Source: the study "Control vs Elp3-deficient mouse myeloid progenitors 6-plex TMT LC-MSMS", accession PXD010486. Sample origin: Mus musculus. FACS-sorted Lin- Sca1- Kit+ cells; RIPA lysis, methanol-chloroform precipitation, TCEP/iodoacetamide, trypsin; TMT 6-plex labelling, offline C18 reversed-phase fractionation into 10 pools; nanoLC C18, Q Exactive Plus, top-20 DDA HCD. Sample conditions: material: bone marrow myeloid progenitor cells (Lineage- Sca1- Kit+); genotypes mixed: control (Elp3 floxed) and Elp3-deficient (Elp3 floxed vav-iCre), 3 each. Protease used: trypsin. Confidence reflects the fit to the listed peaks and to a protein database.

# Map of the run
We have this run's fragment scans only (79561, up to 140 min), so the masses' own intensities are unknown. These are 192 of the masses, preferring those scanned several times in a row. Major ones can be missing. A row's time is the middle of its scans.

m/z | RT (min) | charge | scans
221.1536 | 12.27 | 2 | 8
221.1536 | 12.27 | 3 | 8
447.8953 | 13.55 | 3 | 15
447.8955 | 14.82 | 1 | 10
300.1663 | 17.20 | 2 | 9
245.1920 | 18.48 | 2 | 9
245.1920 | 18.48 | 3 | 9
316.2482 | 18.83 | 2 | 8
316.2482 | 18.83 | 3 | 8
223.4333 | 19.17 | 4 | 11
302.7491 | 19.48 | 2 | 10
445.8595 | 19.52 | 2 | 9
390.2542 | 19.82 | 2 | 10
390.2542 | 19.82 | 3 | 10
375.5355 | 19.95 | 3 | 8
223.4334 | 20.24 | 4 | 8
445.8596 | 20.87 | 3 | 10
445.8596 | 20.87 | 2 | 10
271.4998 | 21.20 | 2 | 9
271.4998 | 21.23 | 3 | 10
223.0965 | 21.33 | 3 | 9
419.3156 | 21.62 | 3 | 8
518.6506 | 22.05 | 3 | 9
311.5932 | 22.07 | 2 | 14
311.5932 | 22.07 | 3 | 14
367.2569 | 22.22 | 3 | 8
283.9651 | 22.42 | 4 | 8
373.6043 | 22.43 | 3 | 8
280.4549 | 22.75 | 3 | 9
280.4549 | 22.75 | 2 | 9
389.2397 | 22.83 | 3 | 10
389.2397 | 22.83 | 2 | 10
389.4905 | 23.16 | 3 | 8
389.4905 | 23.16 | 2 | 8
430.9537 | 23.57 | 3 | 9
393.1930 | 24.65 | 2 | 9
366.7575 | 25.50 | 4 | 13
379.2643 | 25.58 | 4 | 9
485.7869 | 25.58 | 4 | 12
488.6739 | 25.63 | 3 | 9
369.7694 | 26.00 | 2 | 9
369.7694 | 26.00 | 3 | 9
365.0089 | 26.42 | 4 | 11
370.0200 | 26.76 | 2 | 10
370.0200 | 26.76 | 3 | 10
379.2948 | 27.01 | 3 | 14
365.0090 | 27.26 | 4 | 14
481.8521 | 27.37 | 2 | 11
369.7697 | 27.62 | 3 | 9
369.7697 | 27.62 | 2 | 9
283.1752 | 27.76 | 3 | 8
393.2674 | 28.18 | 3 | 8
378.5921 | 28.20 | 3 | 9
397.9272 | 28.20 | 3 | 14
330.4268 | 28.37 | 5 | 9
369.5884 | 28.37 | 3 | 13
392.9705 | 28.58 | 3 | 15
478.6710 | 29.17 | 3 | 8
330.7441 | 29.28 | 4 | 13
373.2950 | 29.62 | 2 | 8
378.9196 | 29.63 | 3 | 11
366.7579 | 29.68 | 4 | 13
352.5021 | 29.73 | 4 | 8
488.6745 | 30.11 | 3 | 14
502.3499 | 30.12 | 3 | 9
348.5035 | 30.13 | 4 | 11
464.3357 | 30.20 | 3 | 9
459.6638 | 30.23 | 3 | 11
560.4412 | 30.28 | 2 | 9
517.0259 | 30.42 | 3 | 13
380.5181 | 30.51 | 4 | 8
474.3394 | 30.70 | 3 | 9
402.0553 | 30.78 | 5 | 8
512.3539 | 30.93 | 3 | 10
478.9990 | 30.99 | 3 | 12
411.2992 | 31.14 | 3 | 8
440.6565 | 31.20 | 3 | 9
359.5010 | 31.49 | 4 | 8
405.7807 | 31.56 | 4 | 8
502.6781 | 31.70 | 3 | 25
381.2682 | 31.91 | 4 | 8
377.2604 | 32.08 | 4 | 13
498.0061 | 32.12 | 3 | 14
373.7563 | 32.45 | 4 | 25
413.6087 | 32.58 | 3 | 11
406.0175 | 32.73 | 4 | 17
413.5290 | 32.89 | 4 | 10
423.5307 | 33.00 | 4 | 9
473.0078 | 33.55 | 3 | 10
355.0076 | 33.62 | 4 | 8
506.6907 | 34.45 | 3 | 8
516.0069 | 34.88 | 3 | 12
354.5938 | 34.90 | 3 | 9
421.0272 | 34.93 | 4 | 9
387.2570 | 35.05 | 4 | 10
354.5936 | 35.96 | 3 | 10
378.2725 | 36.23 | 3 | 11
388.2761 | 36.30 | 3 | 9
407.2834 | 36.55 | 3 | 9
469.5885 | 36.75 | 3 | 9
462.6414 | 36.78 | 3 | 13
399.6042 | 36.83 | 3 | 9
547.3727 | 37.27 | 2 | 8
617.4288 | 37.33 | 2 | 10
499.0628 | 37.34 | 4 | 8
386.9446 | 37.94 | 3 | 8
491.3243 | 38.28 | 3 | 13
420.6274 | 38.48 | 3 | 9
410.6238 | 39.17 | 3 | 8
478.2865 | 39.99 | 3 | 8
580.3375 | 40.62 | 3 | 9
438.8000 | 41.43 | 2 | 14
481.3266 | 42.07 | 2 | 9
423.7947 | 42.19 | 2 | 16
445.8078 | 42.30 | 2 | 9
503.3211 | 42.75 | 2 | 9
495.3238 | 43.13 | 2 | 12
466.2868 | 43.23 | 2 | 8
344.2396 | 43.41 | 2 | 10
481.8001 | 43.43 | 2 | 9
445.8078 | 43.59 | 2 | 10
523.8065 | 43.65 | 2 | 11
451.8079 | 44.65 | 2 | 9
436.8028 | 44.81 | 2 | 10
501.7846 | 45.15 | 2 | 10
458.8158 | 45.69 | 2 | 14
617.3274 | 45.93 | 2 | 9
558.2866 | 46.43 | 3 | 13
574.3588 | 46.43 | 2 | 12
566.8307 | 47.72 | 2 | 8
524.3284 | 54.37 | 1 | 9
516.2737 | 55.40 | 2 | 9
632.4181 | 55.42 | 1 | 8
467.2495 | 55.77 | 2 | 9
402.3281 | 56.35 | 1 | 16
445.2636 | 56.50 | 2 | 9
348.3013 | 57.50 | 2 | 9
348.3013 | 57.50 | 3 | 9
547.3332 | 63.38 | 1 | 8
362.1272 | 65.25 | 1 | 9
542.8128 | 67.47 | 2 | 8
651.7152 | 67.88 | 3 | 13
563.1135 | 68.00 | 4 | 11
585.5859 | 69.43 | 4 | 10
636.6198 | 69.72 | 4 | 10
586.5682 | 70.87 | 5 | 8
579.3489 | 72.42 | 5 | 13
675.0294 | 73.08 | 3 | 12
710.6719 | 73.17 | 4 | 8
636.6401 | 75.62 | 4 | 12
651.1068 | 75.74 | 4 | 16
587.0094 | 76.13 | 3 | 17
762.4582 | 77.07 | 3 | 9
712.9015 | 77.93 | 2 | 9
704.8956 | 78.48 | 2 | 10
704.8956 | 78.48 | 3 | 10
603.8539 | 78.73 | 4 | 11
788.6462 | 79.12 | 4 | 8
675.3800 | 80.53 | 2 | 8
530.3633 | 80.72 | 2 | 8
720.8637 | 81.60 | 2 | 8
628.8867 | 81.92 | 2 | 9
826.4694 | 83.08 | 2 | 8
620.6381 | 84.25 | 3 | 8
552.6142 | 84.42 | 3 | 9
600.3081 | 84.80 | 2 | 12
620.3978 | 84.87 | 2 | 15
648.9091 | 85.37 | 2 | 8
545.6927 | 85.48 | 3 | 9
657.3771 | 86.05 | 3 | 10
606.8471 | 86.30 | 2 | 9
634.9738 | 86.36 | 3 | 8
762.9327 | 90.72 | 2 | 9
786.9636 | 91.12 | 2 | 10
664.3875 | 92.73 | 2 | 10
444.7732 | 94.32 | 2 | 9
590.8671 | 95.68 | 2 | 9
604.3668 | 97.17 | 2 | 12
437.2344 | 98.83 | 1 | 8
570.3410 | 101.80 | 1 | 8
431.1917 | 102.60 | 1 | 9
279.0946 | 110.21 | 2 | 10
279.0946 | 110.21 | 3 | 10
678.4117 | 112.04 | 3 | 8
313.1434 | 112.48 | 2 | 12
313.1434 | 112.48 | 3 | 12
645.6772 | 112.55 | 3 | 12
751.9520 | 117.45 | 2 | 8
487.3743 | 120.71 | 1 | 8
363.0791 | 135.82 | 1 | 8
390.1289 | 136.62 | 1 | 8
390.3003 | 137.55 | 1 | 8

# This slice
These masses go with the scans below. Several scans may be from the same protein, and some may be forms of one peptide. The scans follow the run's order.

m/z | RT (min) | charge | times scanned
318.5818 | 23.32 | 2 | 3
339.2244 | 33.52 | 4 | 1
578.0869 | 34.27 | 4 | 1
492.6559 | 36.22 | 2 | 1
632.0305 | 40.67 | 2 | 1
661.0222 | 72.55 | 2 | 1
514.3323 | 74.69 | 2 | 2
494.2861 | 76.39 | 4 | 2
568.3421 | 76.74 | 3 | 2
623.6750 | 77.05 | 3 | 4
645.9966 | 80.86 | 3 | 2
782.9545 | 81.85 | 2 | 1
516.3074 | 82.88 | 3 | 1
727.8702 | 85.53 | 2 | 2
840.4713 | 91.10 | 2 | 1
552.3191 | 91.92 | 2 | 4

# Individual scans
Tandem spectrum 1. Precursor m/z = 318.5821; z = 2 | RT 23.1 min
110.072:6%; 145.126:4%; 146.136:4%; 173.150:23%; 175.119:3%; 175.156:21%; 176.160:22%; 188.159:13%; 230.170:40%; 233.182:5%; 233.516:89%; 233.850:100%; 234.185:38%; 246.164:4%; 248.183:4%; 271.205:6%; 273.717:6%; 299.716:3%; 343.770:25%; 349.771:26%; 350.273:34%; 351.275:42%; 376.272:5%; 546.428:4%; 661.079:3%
Fragment ions: no ion series assigned
Sequence: none found

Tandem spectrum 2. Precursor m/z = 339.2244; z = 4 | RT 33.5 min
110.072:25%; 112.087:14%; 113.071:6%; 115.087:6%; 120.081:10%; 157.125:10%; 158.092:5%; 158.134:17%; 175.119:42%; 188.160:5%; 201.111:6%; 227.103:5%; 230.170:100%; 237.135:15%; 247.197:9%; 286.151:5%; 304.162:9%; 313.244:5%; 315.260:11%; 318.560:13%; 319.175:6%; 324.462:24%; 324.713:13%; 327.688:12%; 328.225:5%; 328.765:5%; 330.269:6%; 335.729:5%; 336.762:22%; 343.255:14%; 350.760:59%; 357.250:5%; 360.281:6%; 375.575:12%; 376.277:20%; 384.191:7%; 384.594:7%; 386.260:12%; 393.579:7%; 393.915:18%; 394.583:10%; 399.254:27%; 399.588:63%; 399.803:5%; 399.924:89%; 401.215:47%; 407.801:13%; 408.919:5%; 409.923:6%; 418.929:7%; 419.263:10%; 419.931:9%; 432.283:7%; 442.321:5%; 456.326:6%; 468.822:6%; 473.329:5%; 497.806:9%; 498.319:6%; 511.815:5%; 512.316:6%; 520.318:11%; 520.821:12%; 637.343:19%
Fragment ions:
175.12 y1
304.16 y2
401.22 y3
201.11 y3++
327.69 y5++
343.26 b1
350.76 b2++
318.56 b4+++
158.09 y1-NH3
286.15 y2-H2O
384.19 y3-NH3
637.34 y5-NH3
319.18 y5-NH3++
497.81 y6-NH3++
468.82 b4-NH3++
315.26 a1
112.09 imm. R-NH3
230.17 cleaved tag
Sequence: (+229.16)-IK(+229.16)PRPER (prob. 98%)
From: RNA polymerase II subunit A C-terminal domain phosphatase SSU72 (Ssu72, Q9CY97)

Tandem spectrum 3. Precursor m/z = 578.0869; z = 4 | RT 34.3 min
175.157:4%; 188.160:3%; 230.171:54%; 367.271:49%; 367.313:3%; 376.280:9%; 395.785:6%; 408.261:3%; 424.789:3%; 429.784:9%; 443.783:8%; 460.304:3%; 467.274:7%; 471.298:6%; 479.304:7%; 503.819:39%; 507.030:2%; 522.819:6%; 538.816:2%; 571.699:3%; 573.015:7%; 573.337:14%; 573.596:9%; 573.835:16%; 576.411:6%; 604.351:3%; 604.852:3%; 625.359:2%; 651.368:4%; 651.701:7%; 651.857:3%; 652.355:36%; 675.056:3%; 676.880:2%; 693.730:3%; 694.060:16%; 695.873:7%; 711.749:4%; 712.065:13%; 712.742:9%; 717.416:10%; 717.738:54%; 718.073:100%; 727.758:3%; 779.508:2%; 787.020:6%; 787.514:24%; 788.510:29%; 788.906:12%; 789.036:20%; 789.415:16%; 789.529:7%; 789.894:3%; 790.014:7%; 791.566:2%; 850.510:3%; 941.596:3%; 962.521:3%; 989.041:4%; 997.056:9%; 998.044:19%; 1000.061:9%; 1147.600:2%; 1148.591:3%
Fragment ions:
376.28 y1
367.27 y2++
424.79 y3++
460.30 y4++
503.82 y5++
604.85 y7++
676.88 y9++
675.06 y15+++
408.26 b5++
443.78 b6++
479.30 b7++
522.82 b8++
652.36 b11++
695.87 b12++
788.91 b14++
573.60 prec-H2O++++
573.84 prec-NH3++++
230.17 cleaved tag
789.42 b14++ isotope
Sequence: (+229.16)-GGK(+229.16)GGAASGSDSADK(+229.16)K(+229.16) (prob. 99%)
From: Peptidyl-prolyl cis-trans isomerase NIMA-interacting 4 (Pin4, Q9CWW6)

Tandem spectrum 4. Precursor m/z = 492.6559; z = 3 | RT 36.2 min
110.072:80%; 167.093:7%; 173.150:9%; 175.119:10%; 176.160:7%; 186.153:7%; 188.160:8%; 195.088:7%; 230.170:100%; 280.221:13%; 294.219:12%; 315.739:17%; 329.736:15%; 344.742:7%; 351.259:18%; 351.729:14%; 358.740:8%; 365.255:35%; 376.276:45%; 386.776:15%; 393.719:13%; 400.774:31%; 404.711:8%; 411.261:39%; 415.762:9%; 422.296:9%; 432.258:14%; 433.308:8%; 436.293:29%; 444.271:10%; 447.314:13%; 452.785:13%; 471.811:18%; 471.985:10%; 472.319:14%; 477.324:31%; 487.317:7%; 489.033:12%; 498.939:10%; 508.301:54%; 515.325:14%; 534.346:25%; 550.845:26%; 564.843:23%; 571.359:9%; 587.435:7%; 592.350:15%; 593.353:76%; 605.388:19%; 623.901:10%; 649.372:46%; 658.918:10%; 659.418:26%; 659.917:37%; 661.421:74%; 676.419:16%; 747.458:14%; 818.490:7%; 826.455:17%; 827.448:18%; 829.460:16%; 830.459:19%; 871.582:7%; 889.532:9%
Fragment ions:
376.28 y1
447.31 y2
534.35 y3
605.39 y4
676.42 y5
747.46 y6
818.49 y7
889.53 y8
294.22 b1++
329.74 b2++
365.26 b3++
400.77 b4++
871.58 b5
436.29 b5++
471.81 b6++
515.33 b7++
550.85 b8++
230.17 cleaved tag
Sequence: (+229.16)-K(+229.16)AAAAASAK(+229.16) (prob. 99%)
From: H1.10 linker histone (H1f10, A0A991ENW0)

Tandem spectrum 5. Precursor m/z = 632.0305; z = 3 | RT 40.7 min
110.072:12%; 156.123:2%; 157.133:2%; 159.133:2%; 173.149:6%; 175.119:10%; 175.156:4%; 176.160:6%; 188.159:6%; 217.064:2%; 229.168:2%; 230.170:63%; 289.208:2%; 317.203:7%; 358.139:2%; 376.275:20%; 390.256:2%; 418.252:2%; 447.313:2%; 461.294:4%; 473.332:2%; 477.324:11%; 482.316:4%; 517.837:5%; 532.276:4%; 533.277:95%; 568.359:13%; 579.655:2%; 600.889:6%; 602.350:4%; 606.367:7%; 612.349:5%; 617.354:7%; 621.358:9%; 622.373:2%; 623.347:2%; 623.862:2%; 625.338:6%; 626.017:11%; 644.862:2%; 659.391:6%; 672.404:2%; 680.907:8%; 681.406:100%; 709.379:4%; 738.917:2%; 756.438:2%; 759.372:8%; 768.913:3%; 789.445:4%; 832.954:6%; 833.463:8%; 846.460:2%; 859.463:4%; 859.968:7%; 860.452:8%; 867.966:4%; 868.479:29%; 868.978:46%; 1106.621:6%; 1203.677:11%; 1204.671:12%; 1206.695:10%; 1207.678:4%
Fragment ions:
376.28 y1
477.32 y2
606.37 y3
482.32 y4++
517.84 y5++
568.36 y6++
681.41 y8++
738.92 y9++
789.45 y10++
317.20 b1
418.25 b2
533.28 b3
759.37 b5
644.86 b8++
709.38 b9++
672.40 y8-H2O++
289.21 a1
390.26 a2
659.39 int ETAK(+229.16)
230.17 cleaved tag
Sequence: (+229.16)-STDPETAK(+229.16)ETK(+229.16) (prob. 99%)
From: Protein PRRC2C (Prrc2c, Q3TLH4)

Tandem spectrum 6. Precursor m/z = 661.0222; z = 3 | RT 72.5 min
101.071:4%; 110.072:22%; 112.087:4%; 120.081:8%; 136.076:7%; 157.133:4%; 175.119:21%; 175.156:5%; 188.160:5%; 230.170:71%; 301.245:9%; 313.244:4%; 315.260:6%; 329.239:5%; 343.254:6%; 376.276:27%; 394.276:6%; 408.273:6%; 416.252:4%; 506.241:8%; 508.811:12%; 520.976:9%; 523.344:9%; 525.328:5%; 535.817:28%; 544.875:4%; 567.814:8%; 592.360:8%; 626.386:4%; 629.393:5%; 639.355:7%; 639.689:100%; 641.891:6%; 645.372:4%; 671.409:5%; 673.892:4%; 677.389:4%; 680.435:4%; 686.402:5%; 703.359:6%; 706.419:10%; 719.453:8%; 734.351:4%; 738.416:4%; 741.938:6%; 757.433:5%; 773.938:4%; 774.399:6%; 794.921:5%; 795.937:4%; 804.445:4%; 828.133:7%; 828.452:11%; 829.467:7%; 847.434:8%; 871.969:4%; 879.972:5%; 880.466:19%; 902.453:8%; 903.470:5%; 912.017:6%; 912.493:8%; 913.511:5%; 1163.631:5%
Fragment ions:
175.12 y1
506.24 y4
734.35 y6
847.43 y7
329.24 b1
408.27 b3++
567.81 b6++
673.89 b8++
738.42 b9++
773.94 b10++
301.25 a1
639.69 prec-CH4SO+++
112.09 imm. R-NH3
230.17 cleaved tag
Sequence: (+229.16)-VK(+229.16)EGM(+15.99)N(+0.98)IVEAMER (prob. 80%)
From: Peptidyl-prolyl cis-trans isomerase A (Ppia, P17742), if the peptide is right

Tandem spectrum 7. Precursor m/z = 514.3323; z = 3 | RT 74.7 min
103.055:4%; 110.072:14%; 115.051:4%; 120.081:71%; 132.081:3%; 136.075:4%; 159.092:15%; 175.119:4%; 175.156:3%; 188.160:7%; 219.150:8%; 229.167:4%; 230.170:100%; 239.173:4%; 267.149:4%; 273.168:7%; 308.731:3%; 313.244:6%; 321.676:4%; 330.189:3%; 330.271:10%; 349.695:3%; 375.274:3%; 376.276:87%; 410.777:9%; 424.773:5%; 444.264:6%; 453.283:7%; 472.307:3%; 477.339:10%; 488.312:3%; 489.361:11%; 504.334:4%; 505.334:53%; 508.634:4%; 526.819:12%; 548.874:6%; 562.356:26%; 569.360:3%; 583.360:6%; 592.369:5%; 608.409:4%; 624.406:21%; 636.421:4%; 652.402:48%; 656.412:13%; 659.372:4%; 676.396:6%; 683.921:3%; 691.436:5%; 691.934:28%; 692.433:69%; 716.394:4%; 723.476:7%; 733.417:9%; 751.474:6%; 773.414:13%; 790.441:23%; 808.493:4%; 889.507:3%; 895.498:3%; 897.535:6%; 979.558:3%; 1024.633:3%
Fragment ions:
376.28 y1
489.36 y2
897.54 y6
424.77 b4++
453.28 b5++
526.82 b6++
583.36 b7++
562.36 int K(+229.16)GF
120.08 imm. F
230.17 cleaved tag
Sequence: (+229.16)-GK(+229.16)GFGFIK(+229.16) (prob. 98%)
From: Splicing factor, proline- and glutamine-rich (Sfpq, Q8VIJ6)

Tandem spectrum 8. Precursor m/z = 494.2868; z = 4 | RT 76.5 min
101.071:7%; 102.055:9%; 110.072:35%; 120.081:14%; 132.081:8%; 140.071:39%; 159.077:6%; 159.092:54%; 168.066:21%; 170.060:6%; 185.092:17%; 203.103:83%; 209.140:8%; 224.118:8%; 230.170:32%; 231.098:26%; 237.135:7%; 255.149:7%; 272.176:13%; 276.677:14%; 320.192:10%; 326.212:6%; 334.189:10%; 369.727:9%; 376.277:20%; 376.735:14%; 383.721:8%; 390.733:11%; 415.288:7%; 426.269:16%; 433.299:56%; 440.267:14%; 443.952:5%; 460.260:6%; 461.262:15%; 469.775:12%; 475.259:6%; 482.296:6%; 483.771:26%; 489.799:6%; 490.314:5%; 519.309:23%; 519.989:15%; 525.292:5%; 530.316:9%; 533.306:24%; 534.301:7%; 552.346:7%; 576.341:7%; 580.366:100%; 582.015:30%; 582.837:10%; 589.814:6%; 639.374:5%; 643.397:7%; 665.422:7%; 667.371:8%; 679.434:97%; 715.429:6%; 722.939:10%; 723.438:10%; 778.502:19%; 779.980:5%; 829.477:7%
Fragment ions:
376.28 y1
433.30 y2
580.37 y3
679.43 y4
778.50 y5
665.42 y8++
443.95 y8+++
722.94 y9++
482.30 y9+++
519.99 y10+++
582.02 y11+++
231.10 b2
415.29 y2-H2O
589.81 b8-H2O++
203.10 a2
209.14 int HV-CO
237.14 int HV
530.32 int DGK(+229.16)
552.35 int GK(+229.16)H
643.40 int LDGK(+229.16)
667.37 int DGK(+229.16)H
102.06 imm. E
110.07 imm. H
120.08 imm. F
159.09 imm. W
230.17 cleaved tag
723.44 y9++ isotope
Sequence: TEWLDGK(+229.16)HVVFGK(+229.16) (prob. 99%)
From: Peptidyl-prolyl cis-trans isomerase A (Ppia, P17742)

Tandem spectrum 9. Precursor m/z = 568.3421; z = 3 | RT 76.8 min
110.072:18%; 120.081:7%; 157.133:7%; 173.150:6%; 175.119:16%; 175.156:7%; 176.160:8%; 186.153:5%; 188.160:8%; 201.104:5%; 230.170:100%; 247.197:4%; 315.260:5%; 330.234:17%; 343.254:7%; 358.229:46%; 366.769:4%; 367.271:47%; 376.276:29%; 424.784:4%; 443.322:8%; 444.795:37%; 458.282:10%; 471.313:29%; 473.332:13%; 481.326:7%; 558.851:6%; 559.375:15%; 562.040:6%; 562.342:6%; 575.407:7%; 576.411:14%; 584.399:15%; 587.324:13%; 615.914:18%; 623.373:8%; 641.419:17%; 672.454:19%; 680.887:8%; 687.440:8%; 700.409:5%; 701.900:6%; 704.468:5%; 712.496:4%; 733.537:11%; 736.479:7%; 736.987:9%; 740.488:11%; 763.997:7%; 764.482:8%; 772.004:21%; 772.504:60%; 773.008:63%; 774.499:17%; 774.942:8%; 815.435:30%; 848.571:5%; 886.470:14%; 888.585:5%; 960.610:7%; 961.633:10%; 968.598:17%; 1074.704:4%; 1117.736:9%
Fragment ions:
175.12 y1
704.47 y4
888.59 y6
444.80 y6++
558.85 y8++
623.37 y9++
680.89 y10++
343.25 b1
458.28 b2
587.32 b3
700.41 b4
815.44 b5
886.47 b6
687.44 y4-NH3
315.26 a1
562.34 prec-H2O+++
230.17 cleaved tag
Sequence: (+229.16)-IDEIDAIATK(+229.16)R (prob. 99%)
From: 26S proteasome regulatory subunit 6B (Psmc4, P54775)

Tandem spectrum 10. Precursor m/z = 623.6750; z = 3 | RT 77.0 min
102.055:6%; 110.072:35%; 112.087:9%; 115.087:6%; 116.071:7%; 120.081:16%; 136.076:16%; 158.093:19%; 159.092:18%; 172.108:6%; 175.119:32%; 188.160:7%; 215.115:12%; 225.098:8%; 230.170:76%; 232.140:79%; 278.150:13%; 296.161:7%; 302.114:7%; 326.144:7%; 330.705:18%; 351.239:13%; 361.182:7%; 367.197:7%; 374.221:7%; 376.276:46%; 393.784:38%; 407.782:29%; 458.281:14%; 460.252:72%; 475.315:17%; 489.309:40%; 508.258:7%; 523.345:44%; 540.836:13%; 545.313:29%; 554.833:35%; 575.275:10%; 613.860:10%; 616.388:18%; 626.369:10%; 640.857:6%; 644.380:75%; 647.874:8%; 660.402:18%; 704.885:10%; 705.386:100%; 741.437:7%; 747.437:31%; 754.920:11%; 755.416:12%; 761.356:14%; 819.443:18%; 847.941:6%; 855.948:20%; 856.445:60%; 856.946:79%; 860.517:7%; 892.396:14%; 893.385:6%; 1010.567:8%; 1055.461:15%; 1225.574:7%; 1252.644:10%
Fragment ions:
175.12 y1
232.14 y2
361.18 y3
460.25 y4
575.28 y5
761.36 y6
892.40 y7
1055.46 y8
1225.57 y10
351.24 b3++
407.78 b4++
489.31 b5++
554.83 b6++
647.87 b7++
705.39 b8++
754.92 b9++
819.44 b10++
158.09 y1-NH3
215.12 y2-NH3
302.11 int WD
102.06 imm. E
112.09 imm. R-NH3
136.08 imm. Y
159.09 imm. W
230.17 cleaved tag
755.42 b9++ isotope
Sequence: (+229.16)-GK(+229.16)GIYMWDVEGR (prob. 99%)
From: Ornithine aminotransferase, mitochondrial (Oat, P29758)

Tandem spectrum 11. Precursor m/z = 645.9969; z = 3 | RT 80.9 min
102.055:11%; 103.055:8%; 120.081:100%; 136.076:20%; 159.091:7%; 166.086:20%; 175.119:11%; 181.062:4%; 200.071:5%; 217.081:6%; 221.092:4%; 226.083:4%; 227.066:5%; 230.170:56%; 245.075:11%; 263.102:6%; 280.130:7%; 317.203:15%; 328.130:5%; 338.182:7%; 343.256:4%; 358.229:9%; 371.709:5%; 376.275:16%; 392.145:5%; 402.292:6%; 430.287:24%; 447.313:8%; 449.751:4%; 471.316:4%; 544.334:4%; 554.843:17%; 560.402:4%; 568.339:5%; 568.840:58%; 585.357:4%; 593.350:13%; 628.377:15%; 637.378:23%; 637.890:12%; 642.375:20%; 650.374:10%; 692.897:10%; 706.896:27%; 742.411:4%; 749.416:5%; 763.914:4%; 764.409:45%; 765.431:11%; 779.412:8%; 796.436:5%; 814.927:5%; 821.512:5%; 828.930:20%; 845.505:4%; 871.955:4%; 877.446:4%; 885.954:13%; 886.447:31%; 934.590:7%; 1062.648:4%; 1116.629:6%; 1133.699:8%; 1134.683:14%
Fragment ions:
166.09 y1
280.13 y2
317.20 b1
430.29 b2
593.35 b3
650.37 b4
779.41 b5
568.84 b6++
642.38 b7++
706.90 b8++
764.41 b9++
828.93 b10++
885.95 b11++
263.10 y2-NH3
392.15 y3-NH3
877.45 b11-NH3++
402.29 a2
221.09 int YG
544.33 int GEK(+229.16)
102.06 imm. E
120.08 imm. F
136.08 imm. Y
230.17 cleaved tag
Sequence: (+229.16)-SIYGEK(+229.16)FEDENF (prob. 99%)
From: Peptidyl-prolyl cis-trans isomerase A (Ppia, P17742) (or a close relative)

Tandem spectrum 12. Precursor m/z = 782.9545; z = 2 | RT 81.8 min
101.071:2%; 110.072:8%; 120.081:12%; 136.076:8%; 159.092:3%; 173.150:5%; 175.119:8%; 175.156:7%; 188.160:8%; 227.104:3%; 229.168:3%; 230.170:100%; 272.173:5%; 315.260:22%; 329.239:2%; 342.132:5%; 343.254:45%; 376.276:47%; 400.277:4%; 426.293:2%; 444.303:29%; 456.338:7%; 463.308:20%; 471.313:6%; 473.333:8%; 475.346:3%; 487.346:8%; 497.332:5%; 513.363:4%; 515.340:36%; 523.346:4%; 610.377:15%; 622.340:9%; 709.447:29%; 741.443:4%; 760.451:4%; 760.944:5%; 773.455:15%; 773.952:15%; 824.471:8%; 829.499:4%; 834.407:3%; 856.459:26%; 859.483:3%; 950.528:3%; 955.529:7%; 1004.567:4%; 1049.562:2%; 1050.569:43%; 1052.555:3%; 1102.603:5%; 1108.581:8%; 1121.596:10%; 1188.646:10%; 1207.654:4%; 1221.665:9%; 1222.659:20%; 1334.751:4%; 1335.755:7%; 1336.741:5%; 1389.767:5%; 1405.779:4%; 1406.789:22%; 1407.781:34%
Fragment ions:
376.28 y1
463.31 y2
610.38 y3
709.45 y4
824.47 y5
1050.57 y7
1121.60 y8
1222.66 y9
343.25 b1
444.30 b2
515.34 b3
741.44 b5
856.46 b6
955.53 b7
1102.60 b8
426.29 b2-H2O
497.33 b3-H2O
315.26 a1
487.35 a3
773.95 prec-H2O++
227.10 int PE
342.13 int PED
120.08 imm. F
230.17 cleaved tag
Sequence: (+229.16)-LTAPEDVFSK(+229.16) (prob. 99%)
From: MKIAA0225 protein (Nup205, Q6ZQG1)

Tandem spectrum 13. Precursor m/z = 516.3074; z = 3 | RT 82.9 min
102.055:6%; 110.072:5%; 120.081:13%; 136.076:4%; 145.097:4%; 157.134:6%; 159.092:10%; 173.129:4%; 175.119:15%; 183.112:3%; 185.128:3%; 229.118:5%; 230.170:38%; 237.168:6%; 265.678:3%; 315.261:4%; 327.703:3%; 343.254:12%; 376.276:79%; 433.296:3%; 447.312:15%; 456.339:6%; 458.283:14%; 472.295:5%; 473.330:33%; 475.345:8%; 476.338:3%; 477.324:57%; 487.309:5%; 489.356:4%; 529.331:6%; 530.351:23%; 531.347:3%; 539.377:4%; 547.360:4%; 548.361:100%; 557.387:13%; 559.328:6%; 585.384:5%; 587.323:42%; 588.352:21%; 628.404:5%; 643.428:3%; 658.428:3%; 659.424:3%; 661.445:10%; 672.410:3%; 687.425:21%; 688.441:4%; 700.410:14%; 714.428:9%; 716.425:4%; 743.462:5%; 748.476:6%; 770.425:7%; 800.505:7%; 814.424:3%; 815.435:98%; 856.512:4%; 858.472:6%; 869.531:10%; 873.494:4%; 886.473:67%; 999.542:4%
Compared with scan 9, this peptide measures about 156.10 Da lighter. Recurring here: that scan's b1, b2, b3, b4, b5 and b6. Shifted by that mass: scan 9's y4 to 548.36 (y3 here).
Fragment ions:
376.28 y1
477.32 y2
548.36 y3
661.45 y4
343.25 b1
458.28 b2
587.32 b3
700.41 b4
815.44 b5
886.47 b6
530.35 y3-H2O
265.68 y3-H2O++
315.26 a1
559.33 a3
672.41 a4
858.47 a6
157.13 int AI-CO
185.13 int AI
229.12 int ID
102.06 imm. E
230.17 cleaved tag
Sequence: (+229.16)-IDEIDAIATK(+229.16) (prob. 99%)
From: 26S proteasome regulatory subunit 6B (Psmc4, P54775)

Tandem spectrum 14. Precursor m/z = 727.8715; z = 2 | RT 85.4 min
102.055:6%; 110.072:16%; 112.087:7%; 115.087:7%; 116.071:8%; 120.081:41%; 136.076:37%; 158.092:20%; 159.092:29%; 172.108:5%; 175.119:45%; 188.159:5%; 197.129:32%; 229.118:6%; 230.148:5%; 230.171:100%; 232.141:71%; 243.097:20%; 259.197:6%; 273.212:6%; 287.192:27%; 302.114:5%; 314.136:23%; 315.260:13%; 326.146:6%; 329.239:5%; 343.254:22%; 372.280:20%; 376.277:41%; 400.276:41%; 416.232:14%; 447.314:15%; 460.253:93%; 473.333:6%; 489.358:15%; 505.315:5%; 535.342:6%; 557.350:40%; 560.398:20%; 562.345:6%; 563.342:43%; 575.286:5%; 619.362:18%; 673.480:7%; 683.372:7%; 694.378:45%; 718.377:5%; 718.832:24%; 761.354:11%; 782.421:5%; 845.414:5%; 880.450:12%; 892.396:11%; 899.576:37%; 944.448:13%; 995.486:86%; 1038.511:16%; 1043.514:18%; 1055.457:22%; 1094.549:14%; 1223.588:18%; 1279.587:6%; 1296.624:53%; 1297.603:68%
Against scan 10, the neutral mass is about 414.27 Da lighter. The peaks in common include that scan's y1, y2, y4, y5, y6, y7 and y8.
Fragment ions:
175.12 y1
232.14 y2
460.25 y4
575.29 y5
761.35 y6
892.40 y7
1055.46 y8
287.19 b1
400.28 b2
563.34 b3
694.38 b4
880.45 b5
995.49 b6
1094.55 b7
1223.59 b8
158.09 y1-NH3
259.20 a1
372.28 a2
535.34 a3
229.12 int VE
302.11 int WD
102.06 imm. E
112.09 imm. R-NH3
136.08 imm. Y
159.09 imm. W
230.17 cleaved tag
Sequence: (+229.16)-GIYMWDVEGR (prob. 99%)
From: Ornithine aminotransferase, mitochondrial (Oat, P29758)

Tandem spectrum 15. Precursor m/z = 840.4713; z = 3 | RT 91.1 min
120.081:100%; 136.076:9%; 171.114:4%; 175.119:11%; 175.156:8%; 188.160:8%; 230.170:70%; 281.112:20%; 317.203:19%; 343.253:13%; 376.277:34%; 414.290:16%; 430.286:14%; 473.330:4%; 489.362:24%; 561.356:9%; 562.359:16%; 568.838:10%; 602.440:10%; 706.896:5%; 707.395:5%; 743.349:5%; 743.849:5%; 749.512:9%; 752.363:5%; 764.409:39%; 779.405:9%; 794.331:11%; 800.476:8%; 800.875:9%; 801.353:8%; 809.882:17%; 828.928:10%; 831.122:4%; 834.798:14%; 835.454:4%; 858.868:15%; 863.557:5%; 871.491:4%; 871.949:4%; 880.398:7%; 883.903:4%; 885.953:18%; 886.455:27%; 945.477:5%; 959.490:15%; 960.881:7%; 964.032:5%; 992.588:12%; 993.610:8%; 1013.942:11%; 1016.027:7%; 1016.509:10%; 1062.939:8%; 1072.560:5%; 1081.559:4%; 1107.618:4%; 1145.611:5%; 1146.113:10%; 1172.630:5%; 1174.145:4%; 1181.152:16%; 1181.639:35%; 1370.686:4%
Against scan 11, this peptide measures about 583.42 Da heavier. Shared peaks include that scan's b1, b2, b5, b6++, b8++, b9++, b10++ and b11++. Shifted by that mass: that scan's y1 to 749.51 (y4 here), y2 to 863.56 (y5 here).
Fragment ions:
376.28 y1
489.36 y2
602.44 y3
749.51 y4
863.56 y5
992.59 y6
1107.62 y7
964.03 y12++
317.20 b1
430.29 b2
779.41 b5
568.84 b6++
706.90 b8++
764.41 b9++
828.93 b10++
885.95 b11++
959.49 b12++
1016.03 b13++
1072.56 b14++
834.80 prec-NH3+++
707.40 int YGEK(+229.16)
120.08 imm. F
136.08 imm. Y
230.17 cleaved tag
886.46 b11++ isotope
Sequence: (+229.16)-SIYGEK(+229.16)FEDENFILK(+229.16) (prob. 99%)
From: Peptidyl-prolyl cis-trans isomerase A (Ppia, P17742)

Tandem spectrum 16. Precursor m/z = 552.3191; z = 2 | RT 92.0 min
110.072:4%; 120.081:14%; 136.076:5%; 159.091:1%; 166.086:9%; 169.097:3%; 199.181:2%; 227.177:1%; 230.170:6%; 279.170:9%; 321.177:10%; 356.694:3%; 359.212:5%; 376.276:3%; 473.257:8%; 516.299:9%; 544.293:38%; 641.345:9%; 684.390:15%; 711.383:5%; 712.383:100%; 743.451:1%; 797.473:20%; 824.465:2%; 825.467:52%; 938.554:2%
Fragment ions:
166.09 y1
279.17 y2
359.21 b1
473.26 b2
544.29 b3
641.35 b4
712.38 b5
825.47 b6
938.55 b7
516.30 a3
684.39 a5
797.47 a6
169.10 int AP
199.18 int II-CO
227.18 int II
120.08 imm. F
230.17 cleaved tag
Sequence: (+229.16)-ENAPAIIF (prob. 99%)
From: 26S proteasome regulatory subunit 6B (Psmc4, P54775)

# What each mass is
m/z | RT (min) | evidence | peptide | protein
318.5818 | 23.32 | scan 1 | no label | -
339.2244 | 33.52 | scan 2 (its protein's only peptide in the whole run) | (+229.16)-IK(+229.16)PRPER | Ssu72 (rests on one peptide)
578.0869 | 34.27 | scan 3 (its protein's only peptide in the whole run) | (+229.16)-GGK(+229.16)GGAASGSDSADK(+229.16)K(+229.16) | Pin4 (rests on one peptide)
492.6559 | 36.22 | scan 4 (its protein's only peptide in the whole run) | (+229.16)-K(+229.16)AAAAASAK(+229.16) | H1f10 (rests on one peptide)
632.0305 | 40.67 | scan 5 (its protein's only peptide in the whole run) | (+229.16)-STDPETAK(+229.16)ETK(+229.16) | Prrc2c (rests on one peptide)
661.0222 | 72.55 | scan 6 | (+229.16)-VK(+229.16)EGM(+15.99)N(+0.98)IVEAMER (uncertain) | Ppia, if the peptide is right
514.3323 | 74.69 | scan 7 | (+229.16)-GK(+229.16)GFGFIK(+229.16) | Sfpq
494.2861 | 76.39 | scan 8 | TEWLDGK(+229.16)HVVFGK(+229.16) | Ppia
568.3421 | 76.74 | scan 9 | (+229.16)-IDEIDAIATK(+229.16)R | Psmc4
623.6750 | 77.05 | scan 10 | (+229.16)-GK(+229.16)GIYMWDVEGR | Oat
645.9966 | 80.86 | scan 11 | (+229.16)-SIYGEK(+229.16)FEDENF | Ppia (or a close relative)
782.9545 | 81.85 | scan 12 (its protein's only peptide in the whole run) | (+229.16)-LTAPEDVFSK(+229.16) | Nup205 (rests on one peptide)
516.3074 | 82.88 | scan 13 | (+229.16)-IDEIDAIATK(+229.16) | Psmc4
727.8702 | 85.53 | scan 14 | (+229.16)-GIYMWDVEGR | Oat
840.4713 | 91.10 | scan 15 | (+229.16)-SIYGEK(+229.16)FEDENFILK(+229.16) | Ppia
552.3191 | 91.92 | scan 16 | (+229.16)-ENAPAIIF | Psmc4

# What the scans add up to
- Scans 8, 11 and 15: 3 peptides of Peptidyl-prolyl cis-trans isomerase A (Ppia, P17742). These scans cover residues 77-91 and 119-131 of its 164 residues. 1 of the peptides could also come from a close relative. Scan 6 may belong here too.
- Scans 9, 13 and 16: 3 peptides of 26S proteasome regulatory subunit 6B (Psmc4, P54775). These scans cover residues 256-274 of its 418 residues.
- Scans 10 and 14: 2 peptides of Ornithine aminotransferase, mitochondrial (Oat, P29758). These scans cover residues 65-76 of its 439 residues.